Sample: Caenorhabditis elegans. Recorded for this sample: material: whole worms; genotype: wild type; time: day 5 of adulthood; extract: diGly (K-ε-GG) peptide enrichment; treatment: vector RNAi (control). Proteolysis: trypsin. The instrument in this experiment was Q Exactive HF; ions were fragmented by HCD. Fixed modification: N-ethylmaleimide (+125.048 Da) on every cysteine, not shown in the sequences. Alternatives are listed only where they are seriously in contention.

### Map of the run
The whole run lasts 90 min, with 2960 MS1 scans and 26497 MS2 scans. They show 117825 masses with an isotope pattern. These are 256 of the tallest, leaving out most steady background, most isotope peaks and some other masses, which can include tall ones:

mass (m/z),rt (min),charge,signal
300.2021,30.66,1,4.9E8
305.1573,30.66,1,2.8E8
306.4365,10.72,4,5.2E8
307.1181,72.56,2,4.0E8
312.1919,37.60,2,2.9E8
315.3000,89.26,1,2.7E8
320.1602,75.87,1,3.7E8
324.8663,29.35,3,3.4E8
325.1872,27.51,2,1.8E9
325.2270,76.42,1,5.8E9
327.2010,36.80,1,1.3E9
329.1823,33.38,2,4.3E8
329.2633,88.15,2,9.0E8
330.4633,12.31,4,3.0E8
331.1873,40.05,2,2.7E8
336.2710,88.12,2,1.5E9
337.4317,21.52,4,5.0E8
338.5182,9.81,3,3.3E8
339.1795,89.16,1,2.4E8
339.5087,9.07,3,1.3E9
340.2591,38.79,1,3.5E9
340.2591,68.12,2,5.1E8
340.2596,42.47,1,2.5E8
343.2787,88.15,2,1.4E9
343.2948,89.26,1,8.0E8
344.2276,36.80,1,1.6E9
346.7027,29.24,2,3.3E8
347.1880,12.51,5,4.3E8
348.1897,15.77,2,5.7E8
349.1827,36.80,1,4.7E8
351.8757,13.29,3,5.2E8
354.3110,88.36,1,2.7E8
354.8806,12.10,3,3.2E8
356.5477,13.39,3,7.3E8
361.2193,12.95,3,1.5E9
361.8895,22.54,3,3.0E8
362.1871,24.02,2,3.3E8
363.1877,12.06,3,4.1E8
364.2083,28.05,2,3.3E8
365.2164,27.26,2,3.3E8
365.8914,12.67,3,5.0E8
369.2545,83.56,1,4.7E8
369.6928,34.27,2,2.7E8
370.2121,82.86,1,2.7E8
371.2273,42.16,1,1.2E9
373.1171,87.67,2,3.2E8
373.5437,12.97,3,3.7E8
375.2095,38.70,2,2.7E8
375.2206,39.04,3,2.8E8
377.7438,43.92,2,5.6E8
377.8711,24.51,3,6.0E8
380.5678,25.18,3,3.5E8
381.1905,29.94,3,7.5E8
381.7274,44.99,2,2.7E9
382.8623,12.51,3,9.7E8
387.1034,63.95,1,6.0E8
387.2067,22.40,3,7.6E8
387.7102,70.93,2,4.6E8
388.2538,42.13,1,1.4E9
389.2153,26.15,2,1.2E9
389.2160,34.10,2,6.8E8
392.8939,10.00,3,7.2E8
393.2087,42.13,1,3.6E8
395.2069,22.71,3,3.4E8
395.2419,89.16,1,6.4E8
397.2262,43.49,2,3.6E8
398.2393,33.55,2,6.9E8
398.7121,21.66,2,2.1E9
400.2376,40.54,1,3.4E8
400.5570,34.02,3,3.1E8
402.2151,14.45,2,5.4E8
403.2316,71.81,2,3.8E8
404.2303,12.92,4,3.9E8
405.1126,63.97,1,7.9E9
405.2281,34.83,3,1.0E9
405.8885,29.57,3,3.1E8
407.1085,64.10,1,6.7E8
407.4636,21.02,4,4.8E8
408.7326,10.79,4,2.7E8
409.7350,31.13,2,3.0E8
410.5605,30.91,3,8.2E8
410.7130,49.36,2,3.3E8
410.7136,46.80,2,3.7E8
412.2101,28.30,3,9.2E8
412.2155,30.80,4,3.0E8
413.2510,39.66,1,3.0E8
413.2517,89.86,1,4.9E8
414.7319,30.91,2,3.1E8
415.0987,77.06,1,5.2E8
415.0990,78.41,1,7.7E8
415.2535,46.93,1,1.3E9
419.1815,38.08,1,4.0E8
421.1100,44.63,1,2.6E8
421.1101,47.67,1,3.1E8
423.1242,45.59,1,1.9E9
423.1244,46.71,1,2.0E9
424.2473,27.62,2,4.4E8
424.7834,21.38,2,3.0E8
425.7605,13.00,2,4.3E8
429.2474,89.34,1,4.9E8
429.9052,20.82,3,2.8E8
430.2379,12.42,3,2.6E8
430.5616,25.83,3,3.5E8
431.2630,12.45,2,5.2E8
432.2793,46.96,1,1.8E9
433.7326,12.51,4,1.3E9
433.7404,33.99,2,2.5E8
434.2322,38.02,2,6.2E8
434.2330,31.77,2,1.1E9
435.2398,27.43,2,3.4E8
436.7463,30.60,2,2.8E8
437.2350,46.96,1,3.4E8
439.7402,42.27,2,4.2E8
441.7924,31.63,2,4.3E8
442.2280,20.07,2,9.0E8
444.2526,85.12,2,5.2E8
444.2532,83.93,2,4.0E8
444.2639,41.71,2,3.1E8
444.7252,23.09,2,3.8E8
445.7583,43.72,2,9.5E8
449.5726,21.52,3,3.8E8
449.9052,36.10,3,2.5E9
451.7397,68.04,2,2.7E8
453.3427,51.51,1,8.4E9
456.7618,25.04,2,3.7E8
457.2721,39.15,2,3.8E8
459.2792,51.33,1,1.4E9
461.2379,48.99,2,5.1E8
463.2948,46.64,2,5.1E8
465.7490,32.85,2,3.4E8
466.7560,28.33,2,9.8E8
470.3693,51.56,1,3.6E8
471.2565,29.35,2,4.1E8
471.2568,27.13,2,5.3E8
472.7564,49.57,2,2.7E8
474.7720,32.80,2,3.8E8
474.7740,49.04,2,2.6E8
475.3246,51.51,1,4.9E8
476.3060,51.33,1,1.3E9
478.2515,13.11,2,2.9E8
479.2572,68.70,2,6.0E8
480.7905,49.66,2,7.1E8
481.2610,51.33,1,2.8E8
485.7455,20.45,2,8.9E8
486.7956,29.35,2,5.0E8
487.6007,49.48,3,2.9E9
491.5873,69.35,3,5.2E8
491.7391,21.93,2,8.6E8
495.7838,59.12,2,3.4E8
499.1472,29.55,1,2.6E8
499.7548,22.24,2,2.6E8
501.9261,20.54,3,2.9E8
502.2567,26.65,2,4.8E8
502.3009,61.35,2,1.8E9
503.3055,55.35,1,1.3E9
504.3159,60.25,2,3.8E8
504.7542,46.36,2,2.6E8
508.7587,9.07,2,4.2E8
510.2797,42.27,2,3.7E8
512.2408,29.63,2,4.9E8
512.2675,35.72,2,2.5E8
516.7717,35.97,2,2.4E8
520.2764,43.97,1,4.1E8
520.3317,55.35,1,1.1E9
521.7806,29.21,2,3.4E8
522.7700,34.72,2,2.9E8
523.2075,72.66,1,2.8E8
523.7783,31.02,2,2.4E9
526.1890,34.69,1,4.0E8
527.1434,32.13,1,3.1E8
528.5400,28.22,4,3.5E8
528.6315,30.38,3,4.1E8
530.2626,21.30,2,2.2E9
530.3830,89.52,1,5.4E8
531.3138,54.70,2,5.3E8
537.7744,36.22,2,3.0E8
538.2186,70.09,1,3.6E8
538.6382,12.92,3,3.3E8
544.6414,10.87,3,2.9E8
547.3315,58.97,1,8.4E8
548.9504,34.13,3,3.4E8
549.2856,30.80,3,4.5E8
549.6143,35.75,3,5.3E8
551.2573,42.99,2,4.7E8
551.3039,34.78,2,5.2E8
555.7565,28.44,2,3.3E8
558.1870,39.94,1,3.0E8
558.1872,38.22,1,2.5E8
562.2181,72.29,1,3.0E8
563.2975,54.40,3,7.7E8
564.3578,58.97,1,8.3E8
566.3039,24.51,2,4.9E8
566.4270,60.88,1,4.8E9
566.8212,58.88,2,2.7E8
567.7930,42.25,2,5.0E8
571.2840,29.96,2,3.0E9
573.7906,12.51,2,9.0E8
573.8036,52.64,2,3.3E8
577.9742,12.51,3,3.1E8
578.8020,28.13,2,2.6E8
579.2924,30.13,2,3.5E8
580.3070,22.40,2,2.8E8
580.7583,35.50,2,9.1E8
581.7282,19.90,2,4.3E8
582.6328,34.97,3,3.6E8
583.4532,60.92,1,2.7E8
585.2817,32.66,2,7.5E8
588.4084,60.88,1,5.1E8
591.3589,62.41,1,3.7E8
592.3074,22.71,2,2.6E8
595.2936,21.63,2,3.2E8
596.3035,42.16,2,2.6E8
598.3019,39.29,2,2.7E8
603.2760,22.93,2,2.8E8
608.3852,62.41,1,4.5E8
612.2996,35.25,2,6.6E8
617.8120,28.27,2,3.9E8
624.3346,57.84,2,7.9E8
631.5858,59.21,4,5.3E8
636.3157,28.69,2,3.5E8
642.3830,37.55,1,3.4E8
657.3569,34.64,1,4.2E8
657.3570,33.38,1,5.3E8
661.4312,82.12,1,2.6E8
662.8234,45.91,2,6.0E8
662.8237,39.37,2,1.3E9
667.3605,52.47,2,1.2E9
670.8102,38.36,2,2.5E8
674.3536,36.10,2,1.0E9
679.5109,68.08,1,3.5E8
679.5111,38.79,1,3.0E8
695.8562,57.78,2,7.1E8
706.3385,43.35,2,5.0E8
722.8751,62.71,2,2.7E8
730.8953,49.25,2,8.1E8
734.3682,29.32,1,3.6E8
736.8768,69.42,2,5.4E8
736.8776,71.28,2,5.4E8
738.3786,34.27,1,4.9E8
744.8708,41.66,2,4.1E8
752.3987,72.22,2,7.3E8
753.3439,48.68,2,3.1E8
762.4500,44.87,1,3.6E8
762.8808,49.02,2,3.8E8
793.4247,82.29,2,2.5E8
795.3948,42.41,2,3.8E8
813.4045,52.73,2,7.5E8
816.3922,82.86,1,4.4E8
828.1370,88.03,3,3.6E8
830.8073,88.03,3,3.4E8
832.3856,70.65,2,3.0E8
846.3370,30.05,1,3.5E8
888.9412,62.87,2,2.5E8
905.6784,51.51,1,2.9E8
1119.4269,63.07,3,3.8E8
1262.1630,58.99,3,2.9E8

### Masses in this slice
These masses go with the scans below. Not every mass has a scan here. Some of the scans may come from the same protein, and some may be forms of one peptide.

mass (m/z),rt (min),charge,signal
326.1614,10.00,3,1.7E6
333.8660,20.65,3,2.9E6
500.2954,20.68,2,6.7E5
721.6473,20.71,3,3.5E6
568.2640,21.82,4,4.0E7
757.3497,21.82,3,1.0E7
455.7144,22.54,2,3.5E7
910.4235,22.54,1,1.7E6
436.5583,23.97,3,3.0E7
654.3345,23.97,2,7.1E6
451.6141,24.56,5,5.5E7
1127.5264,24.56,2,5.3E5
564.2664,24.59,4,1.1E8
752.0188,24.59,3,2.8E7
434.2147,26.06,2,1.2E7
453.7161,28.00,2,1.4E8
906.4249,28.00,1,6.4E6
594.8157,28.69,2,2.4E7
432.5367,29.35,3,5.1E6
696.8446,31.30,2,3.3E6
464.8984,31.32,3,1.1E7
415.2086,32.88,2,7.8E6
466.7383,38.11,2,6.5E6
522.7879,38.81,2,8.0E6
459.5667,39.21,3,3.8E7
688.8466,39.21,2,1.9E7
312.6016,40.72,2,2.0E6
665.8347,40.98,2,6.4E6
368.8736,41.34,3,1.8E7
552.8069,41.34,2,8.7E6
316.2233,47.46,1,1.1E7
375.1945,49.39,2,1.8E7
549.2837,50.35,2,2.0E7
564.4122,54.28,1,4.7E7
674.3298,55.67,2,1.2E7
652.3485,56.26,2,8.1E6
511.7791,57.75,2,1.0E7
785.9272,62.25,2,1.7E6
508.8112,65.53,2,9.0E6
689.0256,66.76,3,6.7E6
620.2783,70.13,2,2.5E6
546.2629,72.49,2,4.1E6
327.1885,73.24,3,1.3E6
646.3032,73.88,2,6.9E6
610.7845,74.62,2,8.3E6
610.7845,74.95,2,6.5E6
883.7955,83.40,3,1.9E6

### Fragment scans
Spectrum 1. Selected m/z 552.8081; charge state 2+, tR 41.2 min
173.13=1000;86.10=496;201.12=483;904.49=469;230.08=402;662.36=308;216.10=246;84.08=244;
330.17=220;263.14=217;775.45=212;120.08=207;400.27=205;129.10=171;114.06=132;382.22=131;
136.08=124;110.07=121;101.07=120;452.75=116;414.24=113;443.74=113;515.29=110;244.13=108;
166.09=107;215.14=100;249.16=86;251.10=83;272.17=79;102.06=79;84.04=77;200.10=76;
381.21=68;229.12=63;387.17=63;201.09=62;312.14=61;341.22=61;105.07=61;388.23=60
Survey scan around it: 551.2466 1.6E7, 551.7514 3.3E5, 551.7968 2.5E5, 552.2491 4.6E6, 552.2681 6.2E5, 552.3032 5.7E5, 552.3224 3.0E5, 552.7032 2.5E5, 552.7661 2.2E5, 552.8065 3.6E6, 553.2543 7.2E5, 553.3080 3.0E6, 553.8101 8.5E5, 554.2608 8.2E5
Rank 1: TVEIFDKPR, 0.99
Peak labels: Imm-E-H2O = 84.04, Imm-K-NH3 = 84.08, Imm-L/I = 86.10, Imm-E = 102.06, Imm-F = 120.08, a2 = 173.13, b2 = 201.12, internal VE = 229.12, internal DK = 244.13, y2 = 272.17, b3 = 330.17, y6 2+ = 388.23, y3 = 400.27, y7-H2O 2+ = 443.74, y7 2+ = 452.75, y4 = 515.29, y5 = 662.36, y6 = 775.45, y7 = 904.49

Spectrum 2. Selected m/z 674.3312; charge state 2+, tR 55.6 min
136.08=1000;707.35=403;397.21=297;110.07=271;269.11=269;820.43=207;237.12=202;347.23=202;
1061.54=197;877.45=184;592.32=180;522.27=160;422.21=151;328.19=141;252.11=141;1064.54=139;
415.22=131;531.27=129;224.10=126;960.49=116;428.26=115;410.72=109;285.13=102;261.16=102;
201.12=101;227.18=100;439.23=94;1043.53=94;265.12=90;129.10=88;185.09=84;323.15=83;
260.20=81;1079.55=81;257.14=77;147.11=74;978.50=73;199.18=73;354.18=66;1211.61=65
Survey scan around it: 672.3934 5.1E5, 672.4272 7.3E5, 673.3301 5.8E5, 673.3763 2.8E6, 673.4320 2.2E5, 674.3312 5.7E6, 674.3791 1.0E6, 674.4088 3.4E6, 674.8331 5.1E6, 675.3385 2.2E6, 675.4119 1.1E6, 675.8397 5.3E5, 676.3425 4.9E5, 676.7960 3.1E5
Rank 1: HNAVGIDLGTTYS, 0.99
Peak labels: Imm-H = 110.07, Imm-Y = 136.08, internal TY-CO = 237.12, b2 = 252.11, internal TY = 265.12, y2 = 269.11, b3 = 323.15, b7 2+ = 354.18, b8 2+ = 410.72, b4 = 422.21, b9 2+ = 439.23, b11-H2O 2+ = 531.27, b6 = 592.32, b7 = 707.35, b8 = 820.43, b9 = 877.45, b10-H2O = 960.49, b10 = 978.50, b11-H2O = 1061.54, b11 = 1079.55

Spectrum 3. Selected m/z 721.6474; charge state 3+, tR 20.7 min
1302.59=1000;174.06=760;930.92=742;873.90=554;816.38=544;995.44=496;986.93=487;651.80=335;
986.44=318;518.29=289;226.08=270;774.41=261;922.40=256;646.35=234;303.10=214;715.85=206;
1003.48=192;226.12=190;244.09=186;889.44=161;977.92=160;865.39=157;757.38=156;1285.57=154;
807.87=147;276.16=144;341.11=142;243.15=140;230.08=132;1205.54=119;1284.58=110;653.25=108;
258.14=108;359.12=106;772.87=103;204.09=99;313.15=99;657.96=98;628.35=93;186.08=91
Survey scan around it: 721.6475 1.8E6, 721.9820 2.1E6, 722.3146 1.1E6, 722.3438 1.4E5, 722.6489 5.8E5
Rank 1: (ac)-MENDSNKPSDNDQQK(gg)EK, 0.99
Peak labels: b1 = 174.06, internal EN-H2O = 226.08, internal ND = 230.08, internal NK = 243.15, internal EN = 244.09, y2-H2O = 258.14, y2 = 276.16, b2 = 303.10, internal END-H2O = 341.11, internal END = 359.12, y3 = 518.29, y4-H2O = 628.35, y4 = 646.35, y10 2+ = 651.80, y11 2+ = 715.85, y5-NH3 = 757.38, y12 2+ = 772.87, y5 = 774.41, y13-NH3 2+ = 807.87, y13 2+ = 816.38, y14-NH3 2+ = 865.39, y14 2+ = 873.90, y6 = 889.44, y15-NH3 2+ = 922.40, y15 2+ = 930.92, y16-NH3 2+ = 986.93, y16 2+ = 995.44, y7 = 1003.48, y9 = 1205.54, y10-H2O = 1284.58, y10-NH3 = 1285.57, y10 = 1302.59

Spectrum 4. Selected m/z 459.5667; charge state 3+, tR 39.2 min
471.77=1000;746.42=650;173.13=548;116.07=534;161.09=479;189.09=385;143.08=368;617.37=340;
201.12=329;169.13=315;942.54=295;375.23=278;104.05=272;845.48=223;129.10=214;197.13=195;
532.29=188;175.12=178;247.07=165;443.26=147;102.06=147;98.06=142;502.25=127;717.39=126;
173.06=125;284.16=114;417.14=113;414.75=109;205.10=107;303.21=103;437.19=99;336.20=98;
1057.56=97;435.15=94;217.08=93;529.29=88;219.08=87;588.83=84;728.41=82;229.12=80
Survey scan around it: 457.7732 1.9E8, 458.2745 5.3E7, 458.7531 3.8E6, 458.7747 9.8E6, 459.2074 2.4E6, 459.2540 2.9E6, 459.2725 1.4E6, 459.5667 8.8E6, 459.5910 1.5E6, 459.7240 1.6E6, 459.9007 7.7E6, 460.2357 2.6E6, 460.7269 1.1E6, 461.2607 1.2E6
Rank 1: STMDPVEK(gg)SLR, 0.99
Peak labels: Imm-E = 102.06, Imm-M = 104.05, a2 = 161.09, internal PV-CO = 169.13, internal SL-CO = 173.13, y1 = 175.12, b2 = 189.09, internal PV = 197.13, internal SL = 201.12, internal MD-CO = 219.08, internal VE = 229.12, internal MD = 247.07, y3 = 375.23, b4-H2O = 417.14, b4 = 435.15, internal K(gg)SL = 443.26, y7 2+ = 471.77, y8 2+ = 529.29, y4 = 617.37, y5-H2O = 728.41, y5 = 746.42, y6 = 845.48, y7 = 942.54, y8 = 1057.56

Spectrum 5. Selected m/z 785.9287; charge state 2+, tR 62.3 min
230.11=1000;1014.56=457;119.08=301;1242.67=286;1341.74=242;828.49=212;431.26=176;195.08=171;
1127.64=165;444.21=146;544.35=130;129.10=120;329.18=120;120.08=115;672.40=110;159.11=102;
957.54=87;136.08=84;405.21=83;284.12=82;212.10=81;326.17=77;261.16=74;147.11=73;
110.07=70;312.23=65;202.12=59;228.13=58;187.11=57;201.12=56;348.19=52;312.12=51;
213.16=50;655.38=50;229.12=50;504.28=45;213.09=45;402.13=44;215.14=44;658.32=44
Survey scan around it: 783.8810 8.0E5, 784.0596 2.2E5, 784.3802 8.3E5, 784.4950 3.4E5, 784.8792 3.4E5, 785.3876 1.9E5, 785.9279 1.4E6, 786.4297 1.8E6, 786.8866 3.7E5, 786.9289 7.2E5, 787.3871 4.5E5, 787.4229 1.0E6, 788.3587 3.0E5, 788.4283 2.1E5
Rank 1: TQVDLGEGVQLGNIK, 0.99
Peak labels: y1-H2O = 129.10, y1 = 147.11, internal DL-CO = 201.12, a2 = 202.12, b2-H2O = 212.10, b2-NH3 = 213.09, internal QV = 228.13, internal DL = 229.12, b2 = 230.11, b3 = 329.18, y4 = 431.26, b4 = 444.21, y5 = 544.35, y6-NH3 = 655.38, y6 = 672.40, y8 = 828.49, y9 = 957.54, y10 = 1014.56, y11 = 1127.64, y12 = 1242.67, y13 = 1341.74

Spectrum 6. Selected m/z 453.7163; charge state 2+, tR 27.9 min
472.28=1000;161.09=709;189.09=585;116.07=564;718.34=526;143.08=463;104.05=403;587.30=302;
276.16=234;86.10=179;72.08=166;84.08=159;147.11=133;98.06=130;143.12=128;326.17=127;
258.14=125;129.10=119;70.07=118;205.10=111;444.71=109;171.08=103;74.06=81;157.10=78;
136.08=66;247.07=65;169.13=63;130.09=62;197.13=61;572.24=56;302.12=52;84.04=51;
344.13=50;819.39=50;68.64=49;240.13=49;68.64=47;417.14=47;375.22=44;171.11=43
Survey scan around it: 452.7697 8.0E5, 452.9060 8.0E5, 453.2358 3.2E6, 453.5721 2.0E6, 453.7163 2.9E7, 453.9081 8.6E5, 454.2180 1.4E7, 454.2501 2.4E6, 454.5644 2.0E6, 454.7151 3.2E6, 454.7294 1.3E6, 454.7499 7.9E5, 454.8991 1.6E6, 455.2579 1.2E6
Relative to scan 4, the neutral mass is about 470.26 Da lighter. The peaks in common include scan 4's b2. Moved by the same mass: that scan's y4 to 147.11 (y1 here), y5 to 276.16 (y2 here), y6 to 375.22 (y3 here), y7 to 472.28 (y4 here), y8 to 587.30 (y5 here).
Rank 1: STMDPVEK, 0.99
Peak labels: Imm-P = 70.07, Imm-V = 72.08, Imm-T = 74.06, Imm-E-H2O = 84.04, Imm-K-NH3 = 84.08, Imm-M = 104.05, y1-H2O = 129.10, y1-NH3 = 130.09, y1 = 147.11, a2 = 161.09, internal PV-CO = 169.13, b2-H2O = 171.08, b2 = 189.09, internal PV = 197.13, internal MD = 247.07, y2-H2O = 258.14, y2 = 276.16, b3-H2O = 302.12, internal PVE = 326.17, internal MDP = 344.13, y3 = 375.22, b4-H2O = 417.14, prec-H2O 2+ = 444.71, y4 = 472.28, y5 = 587.30, y6 = 718.34, y7 = 819.39

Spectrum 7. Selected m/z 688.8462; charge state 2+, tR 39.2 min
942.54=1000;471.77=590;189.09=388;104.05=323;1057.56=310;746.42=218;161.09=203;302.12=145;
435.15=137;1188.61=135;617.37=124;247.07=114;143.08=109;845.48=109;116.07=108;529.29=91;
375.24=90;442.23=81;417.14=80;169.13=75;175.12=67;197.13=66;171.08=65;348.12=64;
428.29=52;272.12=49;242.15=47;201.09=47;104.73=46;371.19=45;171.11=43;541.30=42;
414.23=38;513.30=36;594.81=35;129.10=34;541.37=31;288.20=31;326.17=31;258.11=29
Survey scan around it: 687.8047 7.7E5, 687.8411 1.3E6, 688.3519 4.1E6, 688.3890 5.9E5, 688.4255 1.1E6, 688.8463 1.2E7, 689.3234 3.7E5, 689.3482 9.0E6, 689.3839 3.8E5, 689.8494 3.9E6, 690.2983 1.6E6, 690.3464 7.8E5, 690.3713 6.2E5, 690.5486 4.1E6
The same neutral mass as scan 4, at another charge and at about the same time. The peaks in common include that scan's y3, y4, y5, y6, y7, y7 2+, y8 and y8 2+.
Rank 1: STMDPVEK(gg)SLR, 0.99
Peak labels: Imm-M = 104.05, a2 = 161.09, internal PV-CO = 169.13, b2-H2O = 171.08, y1 = 175.12, b2 = 189.09, internal PV = 197.13, internal MD = 247.07, y2 = 288.20, b3-H2O = 302.12, internal PVE = 326.17, internal TMD = 348.12, y3 = 375.24, b4-H2O = 417.14, b4 = 435.15, y7 2+ = 471.77, y8 2+ = 529.29, y9 2+ = 594.81, y4 = 617.37, y5 = 746.42, y6 = 845.48, y7 = 942.54, y8 = 1057.56, y9 = 1188.61

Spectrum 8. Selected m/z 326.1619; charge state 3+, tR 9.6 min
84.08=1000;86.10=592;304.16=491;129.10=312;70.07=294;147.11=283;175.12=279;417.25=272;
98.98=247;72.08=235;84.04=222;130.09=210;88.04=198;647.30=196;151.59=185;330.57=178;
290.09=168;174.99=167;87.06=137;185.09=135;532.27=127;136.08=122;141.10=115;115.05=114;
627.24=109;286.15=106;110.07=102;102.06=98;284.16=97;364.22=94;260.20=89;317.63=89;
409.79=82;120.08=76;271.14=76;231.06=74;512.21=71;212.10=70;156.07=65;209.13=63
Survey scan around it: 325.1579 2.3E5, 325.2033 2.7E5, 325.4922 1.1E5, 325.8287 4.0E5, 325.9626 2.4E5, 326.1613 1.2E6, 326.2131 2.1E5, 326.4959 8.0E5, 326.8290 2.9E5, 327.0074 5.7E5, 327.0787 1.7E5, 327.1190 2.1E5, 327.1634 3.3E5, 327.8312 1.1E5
Rank 1: SK(gg)DDIER, 0.99
Peak labels: Imm-E-H2O = 84.04, Imm-L/I = 86.10, Imm-D = 88.04, Imm-E = 102.06, y1 = 175.12, y3 2+ = 209.13, y2-H2O = 286.15, y2 = 304.16, y3 = 417.25, y4 = 532.27, y5 = 647.30

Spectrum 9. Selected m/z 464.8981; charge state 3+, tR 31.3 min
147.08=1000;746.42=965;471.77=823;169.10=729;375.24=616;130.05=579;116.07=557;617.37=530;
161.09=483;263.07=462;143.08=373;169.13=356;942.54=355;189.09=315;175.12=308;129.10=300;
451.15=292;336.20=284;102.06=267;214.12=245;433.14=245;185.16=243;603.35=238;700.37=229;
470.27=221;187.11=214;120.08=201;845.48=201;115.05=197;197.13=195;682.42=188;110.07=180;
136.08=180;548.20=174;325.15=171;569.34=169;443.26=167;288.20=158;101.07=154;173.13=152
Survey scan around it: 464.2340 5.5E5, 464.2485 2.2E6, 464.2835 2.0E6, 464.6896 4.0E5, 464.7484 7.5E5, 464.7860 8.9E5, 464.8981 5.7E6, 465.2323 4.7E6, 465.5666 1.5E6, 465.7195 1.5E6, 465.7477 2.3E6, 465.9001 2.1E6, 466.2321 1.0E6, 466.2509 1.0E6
Compared with scan 4, the neutral mass is about 15.99 Da heavier. Recurring here: that scan's b2, y1, y3, y4, y5, y6, y7 and y7 2+. Shifted by that mass: scan 4's b4 to 451.15.
Rank 1: STM(ox)DPVEK(gg)SLR, 0.99
Peak labels: Imm-E = 102.06, a2 = 161.09, y1 = 175.12, b2 = 189.09, y2 = 288.20, y3 = 375.24, b4-H2O = 433.14, internal K(gg)SL = 443.26, b4 = 451.15, y7 2+ = 471.77, b5 = 548.20, y4 = 617.37, y5 = 746.42, y6 = 845.48, y7 = 942.54

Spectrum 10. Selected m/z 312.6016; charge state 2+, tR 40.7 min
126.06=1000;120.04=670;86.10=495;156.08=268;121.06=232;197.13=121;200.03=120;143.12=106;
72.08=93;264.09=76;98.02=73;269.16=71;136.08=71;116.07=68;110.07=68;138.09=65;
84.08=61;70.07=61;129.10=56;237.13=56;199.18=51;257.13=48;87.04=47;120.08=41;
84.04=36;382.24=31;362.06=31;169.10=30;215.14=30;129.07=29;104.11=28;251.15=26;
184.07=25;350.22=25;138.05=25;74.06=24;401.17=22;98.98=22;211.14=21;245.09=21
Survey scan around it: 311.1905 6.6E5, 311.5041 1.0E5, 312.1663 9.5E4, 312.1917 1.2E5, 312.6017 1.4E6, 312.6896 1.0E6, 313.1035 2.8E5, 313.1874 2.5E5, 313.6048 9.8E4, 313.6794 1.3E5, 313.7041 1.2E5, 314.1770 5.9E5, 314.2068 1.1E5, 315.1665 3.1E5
Rank 1: no peptide assigned

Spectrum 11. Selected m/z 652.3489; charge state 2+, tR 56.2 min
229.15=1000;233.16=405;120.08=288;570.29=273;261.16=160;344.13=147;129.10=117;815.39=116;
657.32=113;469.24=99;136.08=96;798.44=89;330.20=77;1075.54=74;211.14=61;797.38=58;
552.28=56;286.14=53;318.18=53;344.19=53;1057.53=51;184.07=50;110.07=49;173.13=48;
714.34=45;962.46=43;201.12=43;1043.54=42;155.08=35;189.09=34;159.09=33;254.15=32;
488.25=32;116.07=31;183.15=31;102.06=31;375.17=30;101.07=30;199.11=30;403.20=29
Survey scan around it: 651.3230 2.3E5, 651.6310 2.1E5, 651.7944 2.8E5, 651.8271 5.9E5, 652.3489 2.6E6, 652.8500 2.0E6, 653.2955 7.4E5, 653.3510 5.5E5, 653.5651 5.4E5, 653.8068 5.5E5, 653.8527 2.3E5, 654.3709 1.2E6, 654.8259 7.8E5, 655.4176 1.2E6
Rank 1: IFGTSPEK(gg)TPL, 0.99
Peak labels: Imm-E = 102.06, Imm-F = 120.08, internal TS = 189.09, internal TP = 199.11, y2-H2O = 211.14, y2 = 229.15, a2 = 233.16, b2 = 261.16, internal TSP = 286.14, b3 = 318.18, y3 = 330.20, internal K(gg)T = 344.19, internal PEK(gg) = 469.24, b5-H2O = 488.25, internal PEK(gg)T = 570.29, b7-H2O = 714.34, y6 = 798.44, y9 = 1043.54, b9-H2O = 1057.53, b9 = 1075.54

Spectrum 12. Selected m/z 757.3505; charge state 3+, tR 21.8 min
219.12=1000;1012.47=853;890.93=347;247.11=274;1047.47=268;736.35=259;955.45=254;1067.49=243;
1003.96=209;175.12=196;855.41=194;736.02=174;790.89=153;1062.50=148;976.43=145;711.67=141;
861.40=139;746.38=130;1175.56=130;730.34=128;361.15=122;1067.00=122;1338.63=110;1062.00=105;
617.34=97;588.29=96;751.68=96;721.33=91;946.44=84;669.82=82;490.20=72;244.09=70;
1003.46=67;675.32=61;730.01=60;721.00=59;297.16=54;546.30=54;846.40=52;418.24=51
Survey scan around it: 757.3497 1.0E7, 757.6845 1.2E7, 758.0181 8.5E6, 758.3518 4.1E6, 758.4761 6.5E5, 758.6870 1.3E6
Rank 1: M(ox)VNEAEK(gg)YKADDEAQKDR, 0.99
Peak labels: y1 = 175.12, a2 = 219.12, internal NE = 244.09, b2 = 247.11, b3-CH4SO = 297.16, b3 = 361.15, y3 = 418.24, b4 = 490.20, y4 = 546.30, y10 2+ = 588.29, y5 = 617.34, y11 2+ = 669.82, y16 3+ = 675.32, prec-CH4SO 3+ = 736.02, prec-CH4SO 3+ M+1 = 736.35, y6 = 746.38, prec-NH3 3+ = 751.68, y12 2+ = 790.89, y13-H2O 2+ = 846.40, y13 2+ = 855.41, y7 = 861.40, y14 2+ = 890.93, y15-H2O 2+ = 946.44, y15 2+ = 955.45, y8 = 976.43, y16-H2O 2+ = 1003.46, y16-NH3 2+ = 1003.96, y16 2+ = 1012.47, y9 = 1047.47, y17 2+ = 1062.00, y17 2+ M+1 = 1062.50, y10 = 1175.56, y11 = 1338.63

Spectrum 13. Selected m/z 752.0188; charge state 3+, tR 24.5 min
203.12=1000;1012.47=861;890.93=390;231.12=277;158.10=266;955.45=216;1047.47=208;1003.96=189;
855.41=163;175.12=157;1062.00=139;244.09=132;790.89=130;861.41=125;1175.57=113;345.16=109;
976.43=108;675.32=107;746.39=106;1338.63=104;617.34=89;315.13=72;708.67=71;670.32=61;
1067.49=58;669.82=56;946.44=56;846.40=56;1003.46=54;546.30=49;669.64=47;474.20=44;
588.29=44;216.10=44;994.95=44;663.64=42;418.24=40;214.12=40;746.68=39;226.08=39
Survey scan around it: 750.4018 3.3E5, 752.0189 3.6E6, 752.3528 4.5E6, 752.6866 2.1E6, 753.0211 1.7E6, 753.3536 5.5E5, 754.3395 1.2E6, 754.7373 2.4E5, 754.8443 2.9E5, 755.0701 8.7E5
Relative to scan 12, the neutral mass is about 16.00 Da lighter. Shared peaks include that scan's y11 2+, y12 2+, y13 2+, y14 2+, y15 2+, y16 2+, y16 3+ and y17 2+. Moved by the same mass: that scan's b2 to 231.12, b3 to 345.16, b4 to 474.20.
Rank 1: MVNEAEK(gg)YKADDEAQKDR, 0.99
Peak labels: y1 = 175.12, a2 = 203.12, internal VN = 214.12, internal NE-CO = 216.10, internal NE-H2O = 226.08, b2 = 231.12, internal NE = 244.09, internal NEA = 315.13, b3 = 345.16, y3 = 418.24, b4 = 474.20, y4 = 546.30, y10 2+ = 588.29, y5 = 617.34, y11 2+ = 669.82, y11 2+ M+1 = 670.32, y16 3+ = 675.32, y6 = 746.39, y12 2+ = 790.89, y13-H2O 2+ = 846.40, y13 2+ = 855.41, y7 = 861.41, y14 2+ = 890.93, y15-H2O 2+ = 946.44, y15 2+ = 955.45, y8 = 976.43, y16-H2O 2+ = 1003.46, y16-NH3 2+ = 1003.96, y16 2+ = 1012.47, y9 = 1047.47, y17 2+ = 1062.00, y10 = 1175.57, y11 = 1338.63

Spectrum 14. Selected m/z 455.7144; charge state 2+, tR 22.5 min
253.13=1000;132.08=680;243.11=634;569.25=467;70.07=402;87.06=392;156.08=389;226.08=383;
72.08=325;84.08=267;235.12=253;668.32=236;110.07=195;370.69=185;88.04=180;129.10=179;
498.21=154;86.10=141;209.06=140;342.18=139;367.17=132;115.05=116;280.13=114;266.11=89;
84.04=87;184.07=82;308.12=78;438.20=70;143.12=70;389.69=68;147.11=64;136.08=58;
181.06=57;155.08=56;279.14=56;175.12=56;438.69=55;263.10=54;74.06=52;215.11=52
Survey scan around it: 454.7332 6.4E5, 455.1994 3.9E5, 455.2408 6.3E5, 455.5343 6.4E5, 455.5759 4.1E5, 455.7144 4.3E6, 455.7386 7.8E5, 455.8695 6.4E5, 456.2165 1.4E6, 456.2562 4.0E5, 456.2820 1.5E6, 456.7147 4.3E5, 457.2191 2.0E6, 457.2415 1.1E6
Rank 1: NQVAMNPH, 0.99
Peak labels: Imm-P = 70.07, Imm-V = 72.08, Imm-Q-NH3 = 84.04, a1 = 87.06, Imm-H = 110.07, y1 = 156.08, a2 = 215.11, b2-NH3 = 226.08, y2-H2O = 235.12, b2 = 243.11, y2 = 253.13, b3 = 342.18, y3 = 367.17, y4 = 498.21, y5 = 569.25, y6 = 668.32

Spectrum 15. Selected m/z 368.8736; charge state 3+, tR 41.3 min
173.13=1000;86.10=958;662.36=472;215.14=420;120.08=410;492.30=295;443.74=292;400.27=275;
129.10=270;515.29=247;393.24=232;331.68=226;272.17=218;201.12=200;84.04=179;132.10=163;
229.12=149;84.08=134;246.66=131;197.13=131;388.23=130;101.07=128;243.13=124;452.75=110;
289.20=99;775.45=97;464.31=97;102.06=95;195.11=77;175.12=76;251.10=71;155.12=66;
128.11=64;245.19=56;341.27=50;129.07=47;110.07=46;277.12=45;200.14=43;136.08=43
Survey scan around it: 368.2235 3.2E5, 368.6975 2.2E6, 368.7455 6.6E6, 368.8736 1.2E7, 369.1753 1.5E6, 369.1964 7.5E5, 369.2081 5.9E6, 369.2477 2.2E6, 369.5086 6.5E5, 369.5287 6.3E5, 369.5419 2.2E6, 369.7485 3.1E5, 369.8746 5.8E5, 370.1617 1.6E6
Same neutral mass as scan 1, at another charge and at about the same time. The peaks in common include scan 1's b2, y2, y3, y4, y5, y6, y6 2+ and y7 2+.
Rank 1: TVEIFDKPR, 0.99
Peak labels: Imm-E-H2O = 84.04, Imm-K-NH3 = 84.08, Imm-L/I = 86.10, Imm-E = 102.06, Imm-F = 120.08, a2 = 173.13, y1 = 175.12, b2 = 201.12, internal EI-CO = 215.14, internal VE = 229.12, internal EI = 243.13, y2 = 272.17, y5 2+ = 331.68, y6 2+ = 388.23, y3 = 400.27, y7-H2O 2+ = 443.74, y7 2+ = 452.75, y4 = 515.29, y5 = 662.36, y6 = 775.45

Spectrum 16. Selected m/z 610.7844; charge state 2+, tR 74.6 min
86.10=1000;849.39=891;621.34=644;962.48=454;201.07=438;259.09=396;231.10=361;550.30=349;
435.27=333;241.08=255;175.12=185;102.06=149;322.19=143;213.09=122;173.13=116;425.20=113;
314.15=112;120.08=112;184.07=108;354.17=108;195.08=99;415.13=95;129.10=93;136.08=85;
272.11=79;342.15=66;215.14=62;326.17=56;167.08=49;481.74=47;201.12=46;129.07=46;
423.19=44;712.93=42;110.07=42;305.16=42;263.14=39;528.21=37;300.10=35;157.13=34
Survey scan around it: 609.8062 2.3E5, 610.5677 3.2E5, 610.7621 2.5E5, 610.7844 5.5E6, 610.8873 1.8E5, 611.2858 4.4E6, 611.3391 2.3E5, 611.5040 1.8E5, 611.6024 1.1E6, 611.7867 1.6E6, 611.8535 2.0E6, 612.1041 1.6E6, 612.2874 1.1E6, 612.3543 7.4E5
Rank 1: EELCADLFR, 0.99
Peak labels: Imm-L/I = 86.10, a1 = 102.06, Imm-F = 120.08, y1 = 175.12, a2 = 231.10, b2-H2O = 241.08, b2 = 259.09, internal CA-CO = 272.11, internal CA = 300.10, y2-NH3 = 305.16, internal LC-CO = 314.15, y2 = 322.19, internal LC = 342.15, b3-H2O = 354.17, internal CAD = 415.13, y6 2+ = 425.20, y3 = 435.27, y7 2+ = 481.74, internal LCAD = 528.21, y4 = 550.30, y5 = 621.34, y6 = 849.39, y7 = 962.48

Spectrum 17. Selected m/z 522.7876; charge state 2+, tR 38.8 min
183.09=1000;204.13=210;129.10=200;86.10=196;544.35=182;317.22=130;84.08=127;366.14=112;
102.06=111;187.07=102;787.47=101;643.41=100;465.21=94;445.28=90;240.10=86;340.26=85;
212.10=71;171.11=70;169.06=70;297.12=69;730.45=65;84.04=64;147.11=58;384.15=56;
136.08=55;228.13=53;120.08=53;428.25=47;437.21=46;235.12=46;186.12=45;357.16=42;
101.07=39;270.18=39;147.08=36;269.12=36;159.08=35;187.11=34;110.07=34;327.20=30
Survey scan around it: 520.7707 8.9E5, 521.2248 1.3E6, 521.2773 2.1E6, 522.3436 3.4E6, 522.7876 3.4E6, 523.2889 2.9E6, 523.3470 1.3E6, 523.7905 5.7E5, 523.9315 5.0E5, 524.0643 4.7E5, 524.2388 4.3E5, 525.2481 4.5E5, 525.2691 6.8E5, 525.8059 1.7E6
Rank 1: EGAGSVVQIGK, 0.99
Peak labels: Imm-E-H2O = 84.04, Imm-K-NH3 = 84.08, Imm-L/I = 86.10, Imm-Q = 101.07, a1 = 102.06, y1-H2O = 129.10, y1 = 147.11, a2 = 159.08, b2-H2O = 169.06, internal IG = 171.11, y2-H2O = 186.12, b2 = 187.07, y2-NH3 = 187.11, y2 = 204.13, internal VQ = 228.13, b3-H2O = 240.10, b4-H2O = 297.12, y3 = 317.22, internal VVQ = 327.20, b5-H2O = 384.15, y4-NH3 = 428.25, y4 = 445.28, y5 = 544.35, y6 = 643.41, y7 = 730.45, y8 = 787.47

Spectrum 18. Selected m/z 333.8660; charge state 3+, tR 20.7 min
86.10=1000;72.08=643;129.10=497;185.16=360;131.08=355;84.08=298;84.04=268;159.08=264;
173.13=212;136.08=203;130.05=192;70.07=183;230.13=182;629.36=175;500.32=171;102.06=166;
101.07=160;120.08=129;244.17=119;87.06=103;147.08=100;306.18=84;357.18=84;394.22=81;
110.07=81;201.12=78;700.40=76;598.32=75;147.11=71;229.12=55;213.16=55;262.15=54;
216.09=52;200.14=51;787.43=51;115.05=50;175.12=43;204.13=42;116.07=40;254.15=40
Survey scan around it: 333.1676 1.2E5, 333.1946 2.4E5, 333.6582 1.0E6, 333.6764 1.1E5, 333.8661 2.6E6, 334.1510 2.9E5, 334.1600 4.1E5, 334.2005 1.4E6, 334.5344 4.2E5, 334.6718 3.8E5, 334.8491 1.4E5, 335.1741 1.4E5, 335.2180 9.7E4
Rank 1: VISAEGAKPK, 0.99
Peak labels: Imm-P = 70.07, Imm-V = 72.08, Imm-E-H2O = 84.04, Imm-K-NH3 = 84.08, Imm-L/I = 86.10, Imm-E = 102.06, y1-H2O = 129.10, internal SA-CO = 131.08, y1 = 147.11, internal SA = 159.08, internal IS-CO = 173.13, a2 = 185.16, internal AK = 200.14, internal IS = 201.12, b2 = 213.16, y2 = 244.17, y6-H2O 2+ = 306.18, y8 2+ = 394.22, y5 = 500.32, y6 = 629.36, y7 = 700.40, y8 = 787.43

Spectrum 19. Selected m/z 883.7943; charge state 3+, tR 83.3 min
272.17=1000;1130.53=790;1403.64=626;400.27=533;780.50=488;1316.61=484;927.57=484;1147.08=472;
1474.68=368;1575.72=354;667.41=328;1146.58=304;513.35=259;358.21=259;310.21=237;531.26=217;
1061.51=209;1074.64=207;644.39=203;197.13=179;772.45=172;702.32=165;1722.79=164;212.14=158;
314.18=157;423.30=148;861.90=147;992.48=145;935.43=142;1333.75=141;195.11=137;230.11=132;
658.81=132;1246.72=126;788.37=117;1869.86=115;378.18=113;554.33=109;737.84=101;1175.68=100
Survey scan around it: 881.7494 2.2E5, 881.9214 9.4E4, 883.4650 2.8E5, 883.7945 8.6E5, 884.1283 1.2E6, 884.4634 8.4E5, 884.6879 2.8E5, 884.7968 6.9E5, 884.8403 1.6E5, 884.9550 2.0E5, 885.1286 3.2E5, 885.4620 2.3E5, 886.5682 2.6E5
Rank 1: TVKPGALIGASTVAGAFTEDIIK(gg)EM(ox), 0.45; or other, 0.55
Peak labels: b6 = 554.33, b7 = 667.41, b8 = 780.50

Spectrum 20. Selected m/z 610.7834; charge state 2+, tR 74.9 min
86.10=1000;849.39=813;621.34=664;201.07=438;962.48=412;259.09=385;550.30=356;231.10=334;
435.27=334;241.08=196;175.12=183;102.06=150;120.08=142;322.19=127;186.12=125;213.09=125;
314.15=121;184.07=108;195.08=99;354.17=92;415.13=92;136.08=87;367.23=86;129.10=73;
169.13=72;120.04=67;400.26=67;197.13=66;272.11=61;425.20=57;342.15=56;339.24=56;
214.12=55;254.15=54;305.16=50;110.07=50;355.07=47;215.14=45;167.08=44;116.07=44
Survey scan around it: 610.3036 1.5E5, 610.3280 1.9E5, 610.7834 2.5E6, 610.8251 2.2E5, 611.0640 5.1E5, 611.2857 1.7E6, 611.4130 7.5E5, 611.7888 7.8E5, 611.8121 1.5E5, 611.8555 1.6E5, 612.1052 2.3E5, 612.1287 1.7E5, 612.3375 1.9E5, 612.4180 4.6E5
Same precursor as scan 16 and at about the same time. Recurring here: that scan's y1, y2, y3, y4, y5, y6, y6 2+ and y7.
Rank 1: EELCADLFR, 0.99
Peak labels: Imm-L/I = 86.10, a1 = 102.06, Imm-F = 120.08, y1 = 175.12, a2 = 231.10, b2-H2O = 241.08, b2 = 259.09, y2-NH3 = 305.16, internal LC-CO = 314.15, y2 = 322.19, internal LC = 342.15, b3-H2O = 354.17, internal CAD = 415.13, y6 2+ = 425.20, y3 = 435.27, y4 = 550.30, y5 = 621.34, y6 = 849.39, y7 = 962.48

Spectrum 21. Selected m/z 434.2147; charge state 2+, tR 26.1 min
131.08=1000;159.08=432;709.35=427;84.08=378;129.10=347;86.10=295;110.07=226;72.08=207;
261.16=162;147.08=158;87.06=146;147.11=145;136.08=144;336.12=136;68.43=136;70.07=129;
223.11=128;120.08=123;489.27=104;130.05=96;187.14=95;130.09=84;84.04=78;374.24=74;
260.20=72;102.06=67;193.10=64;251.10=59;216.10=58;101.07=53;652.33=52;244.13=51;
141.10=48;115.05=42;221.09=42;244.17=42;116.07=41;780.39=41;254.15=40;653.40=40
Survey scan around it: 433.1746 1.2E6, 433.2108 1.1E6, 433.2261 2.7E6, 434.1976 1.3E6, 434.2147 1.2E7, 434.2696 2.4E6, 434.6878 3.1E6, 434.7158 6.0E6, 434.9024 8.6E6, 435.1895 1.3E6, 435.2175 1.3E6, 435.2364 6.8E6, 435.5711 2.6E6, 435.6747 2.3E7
Rank 1: SAGYDLNK, 0.99
Peak labels: Imm-K-NH3 = 84.08, Imm-L/I = 86.10, Imm-N = 87.06, y1-H2O = 129.10, y1-NH3 = 130.09, a2 = 131.08, Imm-Y = 136.08, y1 = 147.11, b2 = 159.08, internal GY-CO = 193.10, b3 = 216.10, internal GY = 221.09, y2-NH3 = 244.13, y2 = 261.16, internal GYD = 336.12, y3 = 374.24, y4 = 489.27, y5 = 652.33, y6 = 709.35, y7 = 780.39

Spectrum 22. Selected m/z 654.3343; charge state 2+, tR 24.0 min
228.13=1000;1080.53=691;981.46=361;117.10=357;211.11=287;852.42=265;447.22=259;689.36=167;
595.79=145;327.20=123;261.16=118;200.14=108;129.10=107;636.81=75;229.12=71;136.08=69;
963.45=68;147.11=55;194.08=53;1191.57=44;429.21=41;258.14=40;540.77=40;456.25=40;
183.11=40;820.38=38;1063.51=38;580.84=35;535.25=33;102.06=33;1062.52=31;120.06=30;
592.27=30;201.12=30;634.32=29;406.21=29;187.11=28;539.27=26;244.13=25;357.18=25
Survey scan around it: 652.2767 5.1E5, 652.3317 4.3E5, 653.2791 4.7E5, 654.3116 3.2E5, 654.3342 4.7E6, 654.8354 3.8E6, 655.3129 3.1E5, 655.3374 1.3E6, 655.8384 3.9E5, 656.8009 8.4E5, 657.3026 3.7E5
Rank 1: VQVEYK(gg)GENK, 0.99
Peak labels: Imm-E = 102.06, y1-H2O = 129.10, Imm-Y = 136.08, y1 = 147.11, a2 = 200.14, internal VE-CO = 201.12, b2-NH3 = 211.11, b2 = 228.13, internal VE = 229.12, y2-NH3 = 244.13, y2 = 261.16, b3 = 327.20, internal QVE = 357.18, internal YK(gg) = 406.21, y4-H2O = 429.21, y4 = 447.22, b4 = 456.25, internal EYK(gg) = 535.25, y8 2+ = 540.77, internal EYK(gg)G = 592.27, y9-H2O 2+ = 595.79, internal VEYK(gg) = 634.32, y5 = 689.36, y6 = 852.42, y7-H2O = 963.45, y7 = 981.46, y8-H2O = 1062.52, y8-NH3 = 1063.51, y8 = 1080.53, y9-NH3 = 1191.57

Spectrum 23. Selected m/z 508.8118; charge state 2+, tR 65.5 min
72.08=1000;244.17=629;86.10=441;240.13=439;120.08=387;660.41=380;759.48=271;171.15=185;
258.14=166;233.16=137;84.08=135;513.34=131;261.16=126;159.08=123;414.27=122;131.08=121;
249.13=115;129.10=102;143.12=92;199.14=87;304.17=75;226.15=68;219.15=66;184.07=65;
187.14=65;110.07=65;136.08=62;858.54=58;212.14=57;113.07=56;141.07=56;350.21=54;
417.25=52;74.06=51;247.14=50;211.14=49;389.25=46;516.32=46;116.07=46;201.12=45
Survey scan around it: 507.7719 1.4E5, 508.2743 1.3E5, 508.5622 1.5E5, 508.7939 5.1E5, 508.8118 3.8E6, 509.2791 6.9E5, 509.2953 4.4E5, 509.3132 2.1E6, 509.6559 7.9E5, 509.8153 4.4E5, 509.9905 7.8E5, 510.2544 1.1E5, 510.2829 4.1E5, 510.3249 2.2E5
Rank 1: GTVVFVGLPK, 0.99
Peak labels: Imm-V = 72.08, Imm-T = 74.06, Imm-K-NH3 = 84.08, Imm-L/I = 86.10, Imm-F = 120.08, y1-H2O = 129.10, a2 = 131.08, b2-H2O = 141.07, b2 = 159.08, internal VV-CO = 171.15, internal VV = 199.14, internal TV = 201.12, internal LP = 211.14, internal VF-CO = 219.15, y2-H2O = 226.15, b3-H2O = 240.13, y2 = 244.17, internal VF = 247.14, b3 = 258.14, internal FVG = 304.17, y4 = 414.27, internal FVGL = 417.25, y5 = 513.34, y6 = 660.41, y7 = 759.48, y8 = 858.54

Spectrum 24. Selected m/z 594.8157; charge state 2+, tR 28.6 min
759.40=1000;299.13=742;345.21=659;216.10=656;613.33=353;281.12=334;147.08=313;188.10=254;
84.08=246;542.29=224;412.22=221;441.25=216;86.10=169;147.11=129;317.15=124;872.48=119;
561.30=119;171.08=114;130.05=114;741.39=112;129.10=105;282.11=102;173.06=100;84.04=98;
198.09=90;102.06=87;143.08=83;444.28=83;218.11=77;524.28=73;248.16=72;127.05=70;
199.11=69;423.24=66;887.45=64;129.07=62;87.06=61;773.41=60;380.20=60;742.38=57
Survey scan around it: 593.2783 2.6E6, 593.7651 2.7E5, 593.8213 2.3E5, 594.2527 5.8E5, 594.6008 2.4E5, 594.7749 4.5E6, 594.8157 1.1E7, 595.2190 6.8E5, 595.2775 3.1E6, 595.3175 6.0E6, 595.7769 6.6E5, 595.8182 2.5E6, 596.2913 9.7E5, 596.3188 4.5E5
Rank 1: NTTIPTK(gg)TAQ, 0.99
Peak labels: Imm-Q-NH3 = 84.04, Imm-L/I = 86.10, a1 = 87.06, y1-H2O = 129.07, y1-NH3 = 130.05, y1 = 147.08, a2 = 188.10, b2-H2O = 198.09, internal PT = 199.11, b2 = 216.10, y2 = 218.11, b3-H2O = 299.13, b3 = 317.15, y6 2+ = 380.20, b4-H2O = 412.22, internal PTK(gg)-H2O = 423.24, internal PTK(gg) = 441.25, internal PTK(gg)T = 542.29, y4 = 561.30, internal PTK(gg)TA = 613.33, y6-H2O = 741.39, y6 = 759.40, y7 = 872.48

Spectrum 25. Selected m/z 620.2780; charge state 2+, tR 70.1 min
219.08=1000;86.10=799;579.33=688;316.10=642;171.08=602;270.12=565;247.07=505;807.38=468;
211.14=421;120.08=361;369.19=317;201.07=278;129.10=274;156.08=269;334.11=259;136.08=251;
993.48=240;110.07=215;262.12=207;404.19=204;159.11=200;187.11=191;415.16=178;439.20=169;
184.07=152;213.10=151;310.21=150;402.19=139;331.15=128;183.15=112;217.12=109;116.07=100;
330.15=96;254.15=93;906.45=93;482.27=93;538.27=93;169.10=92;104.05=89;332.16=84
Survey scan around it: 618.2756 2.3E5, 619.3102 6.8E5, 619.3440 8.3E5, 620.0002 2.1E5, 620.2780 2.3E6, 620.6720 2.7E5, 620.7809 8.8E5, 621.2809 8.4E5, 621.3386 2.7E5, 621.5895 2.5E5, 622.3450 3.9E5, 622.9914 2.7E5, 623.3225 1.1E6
Rank 1: DMSVCPLVGGH, 0.99
Peak labels: Imm-L/I = 86.10, Imm-M = 104.05, Imm-H = 110.07, y1 = 156.08, internal SV-CO = 159.11, internal SV-H2O = 169.10, internal PL-CO = 183.15, internal SV = 187.11, internal PL = 211.14, y2 = 213.10, a2 = 219.08, b2 = 247.07, y3 = 270.12, internal PLV = 310.21, b3-H2O = 316.10, b3 = 334.11, y4 = 369.19, y7 2+ = 404.19, b4-H2O = 415.16, internal CPL = 439.20, y5 = 482.27, internal VCPL = 538.27, y6 = 579.33, y7 = 807.38, y8 = 906.45, y9 = 993.48

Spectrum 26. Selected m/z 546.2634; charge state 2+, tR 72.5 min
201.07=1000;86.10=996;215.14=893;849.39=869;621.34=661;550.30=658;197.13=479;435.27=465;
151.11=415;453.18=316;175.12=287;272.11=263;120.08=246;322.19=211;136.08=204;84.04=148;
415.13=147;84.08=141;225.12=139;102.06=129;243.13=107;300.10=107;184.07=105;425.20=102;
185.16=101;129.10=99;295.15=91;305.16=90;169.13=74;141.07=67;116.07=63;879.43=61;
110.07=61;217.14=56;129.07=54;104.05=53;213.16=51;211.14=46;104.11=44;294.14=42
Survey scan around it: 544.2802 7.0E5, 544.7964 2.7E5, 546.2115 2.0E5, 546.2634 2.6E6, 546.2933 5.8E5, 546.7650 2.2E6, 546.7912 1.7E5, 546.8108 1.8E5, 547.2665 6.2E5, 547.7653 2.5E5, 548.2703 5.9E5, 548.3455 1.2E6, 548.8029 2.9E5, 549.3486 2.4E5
Compared with scan 20, the neutral mass is about 129.04 Da lighter. The peaks in common include that scan's y1, y2, y3, y4, y5, y6 and y6 2+.
Rank 1: ELCADLFR, 0.99
Peak labels: Imm-E-H2O = 84.04, Imm-L/I = 86.10, a1 = 102.06, Imm-F = 120.08, y1 = 175.12, a2 = 215.14, b2-H2O = 225.12, b2 = 243.13, internal CA-CO = 272.11, internal CA = 300.10, y2-NH3 = 305.16, y2 = 322.19, internal CAD = 415.13, y6 2+ = 425.20, y3 = 435.27, b3-H2O = 453.18, y4 = 550.30, y5 = 621.34, y6 = 849.39

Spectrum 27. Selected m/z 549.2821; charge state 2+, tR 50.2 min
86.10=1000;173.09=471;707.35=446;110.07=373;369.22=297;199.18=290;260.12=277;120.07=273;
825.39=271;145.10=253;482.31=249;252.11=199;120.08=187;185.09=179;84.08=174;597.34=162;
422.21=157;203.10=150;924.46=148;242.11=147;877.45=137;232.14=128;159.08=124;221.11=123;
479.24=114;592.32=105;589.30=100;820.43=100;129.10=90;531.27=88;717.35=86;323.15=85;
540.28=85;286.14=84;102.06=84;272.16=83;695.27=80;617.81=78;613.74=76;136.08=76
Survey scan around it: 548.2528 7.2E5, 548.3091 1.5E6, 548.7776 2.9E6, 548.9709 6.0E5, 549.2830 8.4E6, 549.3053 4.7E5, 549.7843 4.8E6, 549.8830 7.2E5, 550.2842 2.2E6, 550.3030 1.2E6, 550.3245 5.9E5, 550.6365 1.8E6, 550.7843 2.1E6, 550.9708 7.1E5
Compared with scan 2, the neutral mass is about 250.10 Da lighter. The peaks in common include scan 2's b2, b3, b4, b6, b7, b8 and b9.
Rank 1: HNAVGIDLGTT, 0.99
Peak labels: Imm-L/I = 86.10, y1-H2O = 102.06, Imm-H = 110.07, y1 = 120.07, internal GT = 159.08, y2-H2O = 203.10, y2 = 221.11, b2 = 252.11, y3-H2O = 260.12, internal LGT = 272.16, internal GID = 286.14, b3 = 323.15, b4 = 422.21, b5 = 479.24, prec-H2O 2+ = 540.28, b6 = 592.32, b7 = 707.35, b8 = 820.43, b9 = 877.45

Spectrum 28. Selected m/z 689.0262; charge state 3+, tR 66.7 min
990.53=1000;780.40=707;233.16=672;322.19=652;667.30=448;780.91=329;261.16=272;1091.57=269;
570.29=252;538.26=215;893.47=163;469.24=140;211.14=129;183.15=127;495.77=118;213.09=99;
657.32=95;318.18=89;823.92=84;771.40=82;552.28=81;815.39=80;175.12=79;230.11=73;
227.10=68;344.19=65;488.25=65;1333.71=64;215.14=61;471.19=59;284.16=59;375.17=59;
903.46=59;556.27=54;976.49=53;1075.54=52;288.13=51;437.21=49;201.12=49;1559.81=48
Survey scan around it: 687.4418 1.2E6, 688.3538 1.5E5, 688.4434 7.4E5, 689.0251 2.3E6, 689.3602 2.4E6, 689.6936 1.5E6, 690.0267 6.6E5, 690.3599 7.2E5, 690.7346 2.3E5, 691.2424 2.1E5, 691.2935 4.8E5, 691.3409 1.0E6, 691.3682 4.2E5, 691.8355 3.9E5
Relative to scan 11, this peptide measures about 761.37 Da heavier. The peaks in common include that scan's b2, b3 and b9. Moved by the same mass: scan 11's y2 to 990.53 (y8 here), y3 to 1091.57 (y9 here), y6 to 1559.81 (y12 here).
Rank 1: IFGTSPEK(gg)TPLIETDFR, 0.99
Peak labels: y1 = 175.12, internal PL-CO = 183.15, internal PL = 211.14, internal PE = 227.10, a2 = 233.16, b2 = 261.16, b3 = 318.18, y2 = 322.19, internal K(gg)T = 344.19, y3 = 437.21, internal PEK(gg) = 469.24, b5-H2O = 488.25, y8 2+ = 495.77, y4 = 538.26, internal SPEK(gg) = 556.27, internal PEK(gg)T = 570.29, y5 = 667.30, y12-H2O 2+ = 771.40, y13 2+ = 823.92, y7 = 893.47, y16 2+ = 976.49, y8 = 990.53, b9 = 1075.54, y9 = 1091.57, y10 = 1333.71, y12 = 1559.81

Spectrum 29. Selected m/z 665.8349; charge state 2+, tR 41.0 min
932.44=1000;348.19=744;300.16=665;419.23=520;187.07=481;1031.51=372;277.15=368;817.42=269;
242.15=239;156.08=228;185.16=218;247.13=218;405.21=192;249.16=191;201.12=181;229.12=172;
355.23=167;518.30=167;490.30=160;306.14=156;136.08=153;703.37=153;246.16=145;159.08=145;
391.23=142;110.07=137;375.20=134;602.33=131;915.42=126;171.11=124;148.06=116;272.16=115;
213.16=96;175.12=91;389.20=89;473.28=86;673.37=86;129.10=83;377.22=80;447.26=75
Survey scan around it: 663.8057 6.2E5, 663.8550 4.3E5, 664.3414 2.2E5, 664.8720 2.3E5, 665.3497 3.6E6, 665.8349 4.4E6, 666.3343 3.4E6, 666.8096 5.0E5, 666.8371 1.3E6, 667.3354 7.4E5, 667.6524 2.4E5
Rank 1: GELVDNTNIEAR, 0.99
Peak labels: a2 = 159.08, y1 = 175.12, internal LV-CO = 185.16, b2 = 187.07, internal LV = 213.16, y2 = 246.16, a3 = 272.16, b3 = 300.16, y3 = 375.20, y5 = 602.33, y6 = 703.37, y7 = 817.42, y8-NH3 = 915.42, y8 = 932.44, y9 = 1031.51

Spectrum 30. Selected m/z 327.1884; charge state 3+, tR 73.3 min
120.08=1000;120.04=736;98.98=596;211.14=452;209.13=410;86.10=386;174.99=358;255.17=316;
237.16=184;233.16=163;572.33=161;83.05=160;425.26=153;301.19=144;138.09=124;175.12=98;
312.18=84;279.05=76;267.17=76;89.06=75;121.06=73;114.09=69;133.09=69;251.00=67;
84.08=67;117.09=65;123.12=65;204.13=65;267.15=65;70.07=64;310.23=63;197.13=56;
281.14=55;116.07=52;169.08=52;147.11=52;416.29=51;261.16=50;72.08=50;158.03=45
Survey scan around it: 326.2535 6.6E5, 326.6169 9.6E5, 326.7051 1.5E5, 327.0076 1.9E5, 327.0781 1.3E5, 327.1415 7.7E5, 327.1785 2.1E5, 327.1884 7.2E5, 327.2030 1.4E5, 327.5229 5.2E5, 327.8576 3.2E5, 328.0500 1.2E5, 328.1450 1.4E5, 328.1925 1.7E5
Rank 1: FLFFLHR, 0.98
Peak labels: Imm-L/I = 86.10, Imm-F = 120.08, y1 = 175.12, a2 = 233.16, b2 = 261.16, y2 = 312.18, y3 = 425.26, y4 = 572.33

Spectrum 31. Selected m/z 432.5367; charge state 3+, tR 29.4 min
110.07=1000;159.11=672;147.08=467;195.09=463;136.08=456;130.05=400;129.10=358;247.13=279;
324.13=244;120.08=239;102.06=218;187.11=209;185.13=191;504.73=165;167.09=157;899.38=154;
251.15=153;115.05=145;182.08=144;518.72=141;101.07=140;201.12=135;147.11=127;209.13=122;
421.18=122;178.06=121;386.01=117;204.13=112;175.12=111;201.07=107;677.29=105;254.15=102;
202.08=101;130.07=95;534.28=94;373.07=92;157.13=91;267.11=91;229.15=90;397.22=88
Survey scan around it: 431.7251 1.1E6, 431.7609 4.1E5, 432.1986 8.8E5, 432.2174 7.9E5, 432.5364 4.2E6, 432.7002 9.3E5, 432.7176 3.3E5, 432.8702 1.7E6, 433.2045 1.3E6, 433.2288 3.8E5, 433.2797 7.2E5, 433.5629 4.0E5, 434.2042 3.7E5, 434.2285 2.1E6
Rank 1: GHEPLCHHIQ, 0.99
Peak labels: Imm-Q = 101.07, Imm-E = 102.06, Imm-H = 110.07, y1-NH3 = 130.05, y1 = 147.08, a2 = 167.09, b2 = 195.09, b3 = 324.13, y3 = 397.22, b4 = 421.18, b8 2+ = 518.72, b7 = 899.38

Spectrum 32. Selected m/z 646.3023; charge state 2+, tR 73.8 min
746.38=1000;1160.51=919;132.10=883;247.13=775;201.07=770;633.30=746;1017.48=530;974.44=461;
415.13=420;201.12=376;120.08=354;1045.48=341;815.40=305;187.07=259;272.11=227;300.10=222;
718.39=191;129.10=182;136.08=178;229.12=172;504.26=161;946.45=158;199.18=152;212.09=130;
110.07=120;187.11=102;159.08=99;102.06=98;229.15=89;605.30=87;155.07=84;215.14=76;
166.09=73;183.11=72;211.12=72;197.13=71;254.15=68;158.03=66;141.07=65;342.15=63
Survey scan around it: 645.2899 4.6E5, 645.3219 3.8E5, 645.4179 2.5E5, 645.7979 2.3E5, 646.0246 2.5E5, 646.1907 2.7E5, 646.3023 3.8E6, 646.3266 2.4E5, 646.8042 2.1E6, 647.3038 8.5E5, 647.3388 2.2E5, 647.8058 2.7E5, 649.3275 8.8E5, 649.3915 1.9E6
Rank 1: ARFEELCADL, 0.99
Peak labels: Imm-E = 102.06, Imm-F = 120.08, y1 = 132.10, internal AD-CO = 159.08, internal AD = 187.07, b2-NH3 = 211.12, y2-H2O = 229.12, y2 = 247.13, internal CA-CO = 272.11, internal CA = 300.10, internal LC = 342.15, internal CAD = 415.13, b4 = 504.26, a5 = 605.30, b5 = 633.30, a6 = 718.39, b6 = 746.38, a7 = 946.45, b7 = 974.44, a8 = 1017.48, b8 = 1045.48, b9 = 1160.51

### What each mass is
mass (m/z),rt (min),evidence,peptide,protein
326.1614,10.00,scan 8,SK(gg)DDIER,hsp-1
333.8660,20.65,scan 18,VISAEGAKPK,hsp-1
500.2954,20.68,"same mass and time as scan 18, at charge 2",VISAEGAKPK,hsp-1
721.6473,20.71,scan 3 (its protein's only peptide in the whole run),(ac)-MENDSNKPSDNDQQK(gg)EK,vamp-8 (rests on one peptide)
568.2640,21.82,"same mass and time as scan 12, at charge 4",M(ox)VNEAEK(gg)YKADDEAQKDR,hsp-1
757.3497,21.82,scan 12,M(ox)VNEAEK(gg)YKADDEAQKDR,hsp-1
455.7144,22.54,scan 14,NQVAMNPH,hsp-1
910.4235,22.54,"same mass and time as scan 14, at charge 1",NQVAMNPH,hsp-1
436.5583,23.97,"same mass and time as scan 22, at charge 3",VQVEYK(gg)GENK,hsp-1
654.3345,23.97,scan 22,VQVEYK(gg)GENK,hsp-1
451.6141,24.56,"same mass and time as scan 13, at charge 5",MVNEAEK(gg)YKADDEAQKDR,hsp-1
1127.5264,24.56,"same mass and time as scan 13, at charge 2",MVNEAEK(gg)YKADDEAQKDR,hsp-1
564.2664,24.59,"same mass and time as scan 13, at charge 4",MVNEAEK(gg)YKADDEAQKDR,hsp-1
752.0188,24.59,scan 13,MVNEAEK(gg)YKADDEAQKDR,hsp-1
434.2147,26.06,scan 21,SAGYDLNK,vha-2
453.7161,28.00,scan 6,STMDPVEK,hsp-1
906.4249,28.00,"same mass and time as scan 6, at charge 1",STMDPVEK,hsp-1
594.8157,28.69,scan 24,NTTIPTK(gg)TAQ,hsp-1
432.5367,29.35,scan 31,GHEPLCHHIQ,adh-1
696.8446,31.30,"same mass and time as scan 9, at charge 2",STM(ox)DPVEK(gg)SLR,hsp-1
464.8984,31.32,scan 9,STM(ox)DPVEK(gg)SLR,hsp-1
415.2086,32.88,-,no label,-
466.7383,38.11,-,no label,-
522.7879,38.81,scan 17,EGAGSVVQIGK,adh-1
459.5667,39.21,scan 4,STMDPVEK(gg)SLR,hsp-1
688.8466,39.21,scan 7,STMDPVEK(gg)SLR,hsp-1
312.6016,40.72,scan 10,no label,-
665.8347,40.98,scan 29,GELVDNTNIEAR,hex-1
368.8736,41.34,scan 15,TVEIFDKPR,hex-1
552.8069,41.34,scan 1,TVEIFDKPR,hex-1
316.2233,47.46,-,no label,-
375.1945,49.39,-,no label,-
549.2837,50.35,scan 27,HNAVGIDLGTT,hsp-1
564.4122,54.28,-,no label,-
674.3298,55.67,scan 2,HNAVGIDLGTTYS,hsp-1
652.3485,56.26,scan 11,IFGTSPEK(gg)TPL,dec-7
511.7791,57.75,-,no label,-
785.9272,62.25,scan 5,TQVDLGEGVQLGNIK,tag-273
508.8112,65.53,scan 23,GTVVFVGLPK,adh-1 (or a close relative)
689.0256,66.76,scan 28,IFGTSPEK(gg)TPLIETDFR,dec-7
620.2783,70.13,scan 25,DMSVCPLVGGH,adh-1
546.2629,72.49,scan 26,ELCADLFR,hsp-1
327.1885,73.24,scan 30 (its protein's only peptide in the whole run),FLFFLHR,denn-4 (rests on one peptide)
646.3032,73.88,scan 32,ARFEELCADL,hsp-1
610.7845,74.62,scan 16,EELCADLFR,hsp-1
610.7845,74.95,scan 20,EELCADLFR,hsp-1
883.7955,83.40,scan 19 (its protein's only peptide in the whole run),TVKPGALIGASTVAGAFTEDIIK(gg)EM(ox) (only a guess),"men-1, if the peptide is right (rests on one peptide)"

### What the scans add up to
- Scans 1, 15 and 29: 2 peptides of Beta-hexosaminidase A (hex-1, Q22492). These scans cover residues 161-169 and 478-489 of its 555 residues.
- Scans 2, 4, 6, 7, 8, 9, 12, 13, 14, 16, 18, 20, 22, 24, 26, 27 and 32: 13 peptides of Heat shock protein hsp-1 (hsp-1, P09446). These scans cover residues 4-16, 57-64, 94-113, 301-323, 418-427 and 512-536 of its 640 residues.
- Scans 11 and 28: 2 peptides of Defecation cycle abnormal dec-7 (dec-7, P34501). These scans cover residues 1300-1316 of its 1385 residues.
- Scans 17, 23, 25 and 31: 4 peptides of Alcohol dehydrogenase 1 (adh-1, Q17334). These scans cover residues 59-80, 109-118 and 265-274 of its 349 residues. 1 of the peptides could also come from a close relative.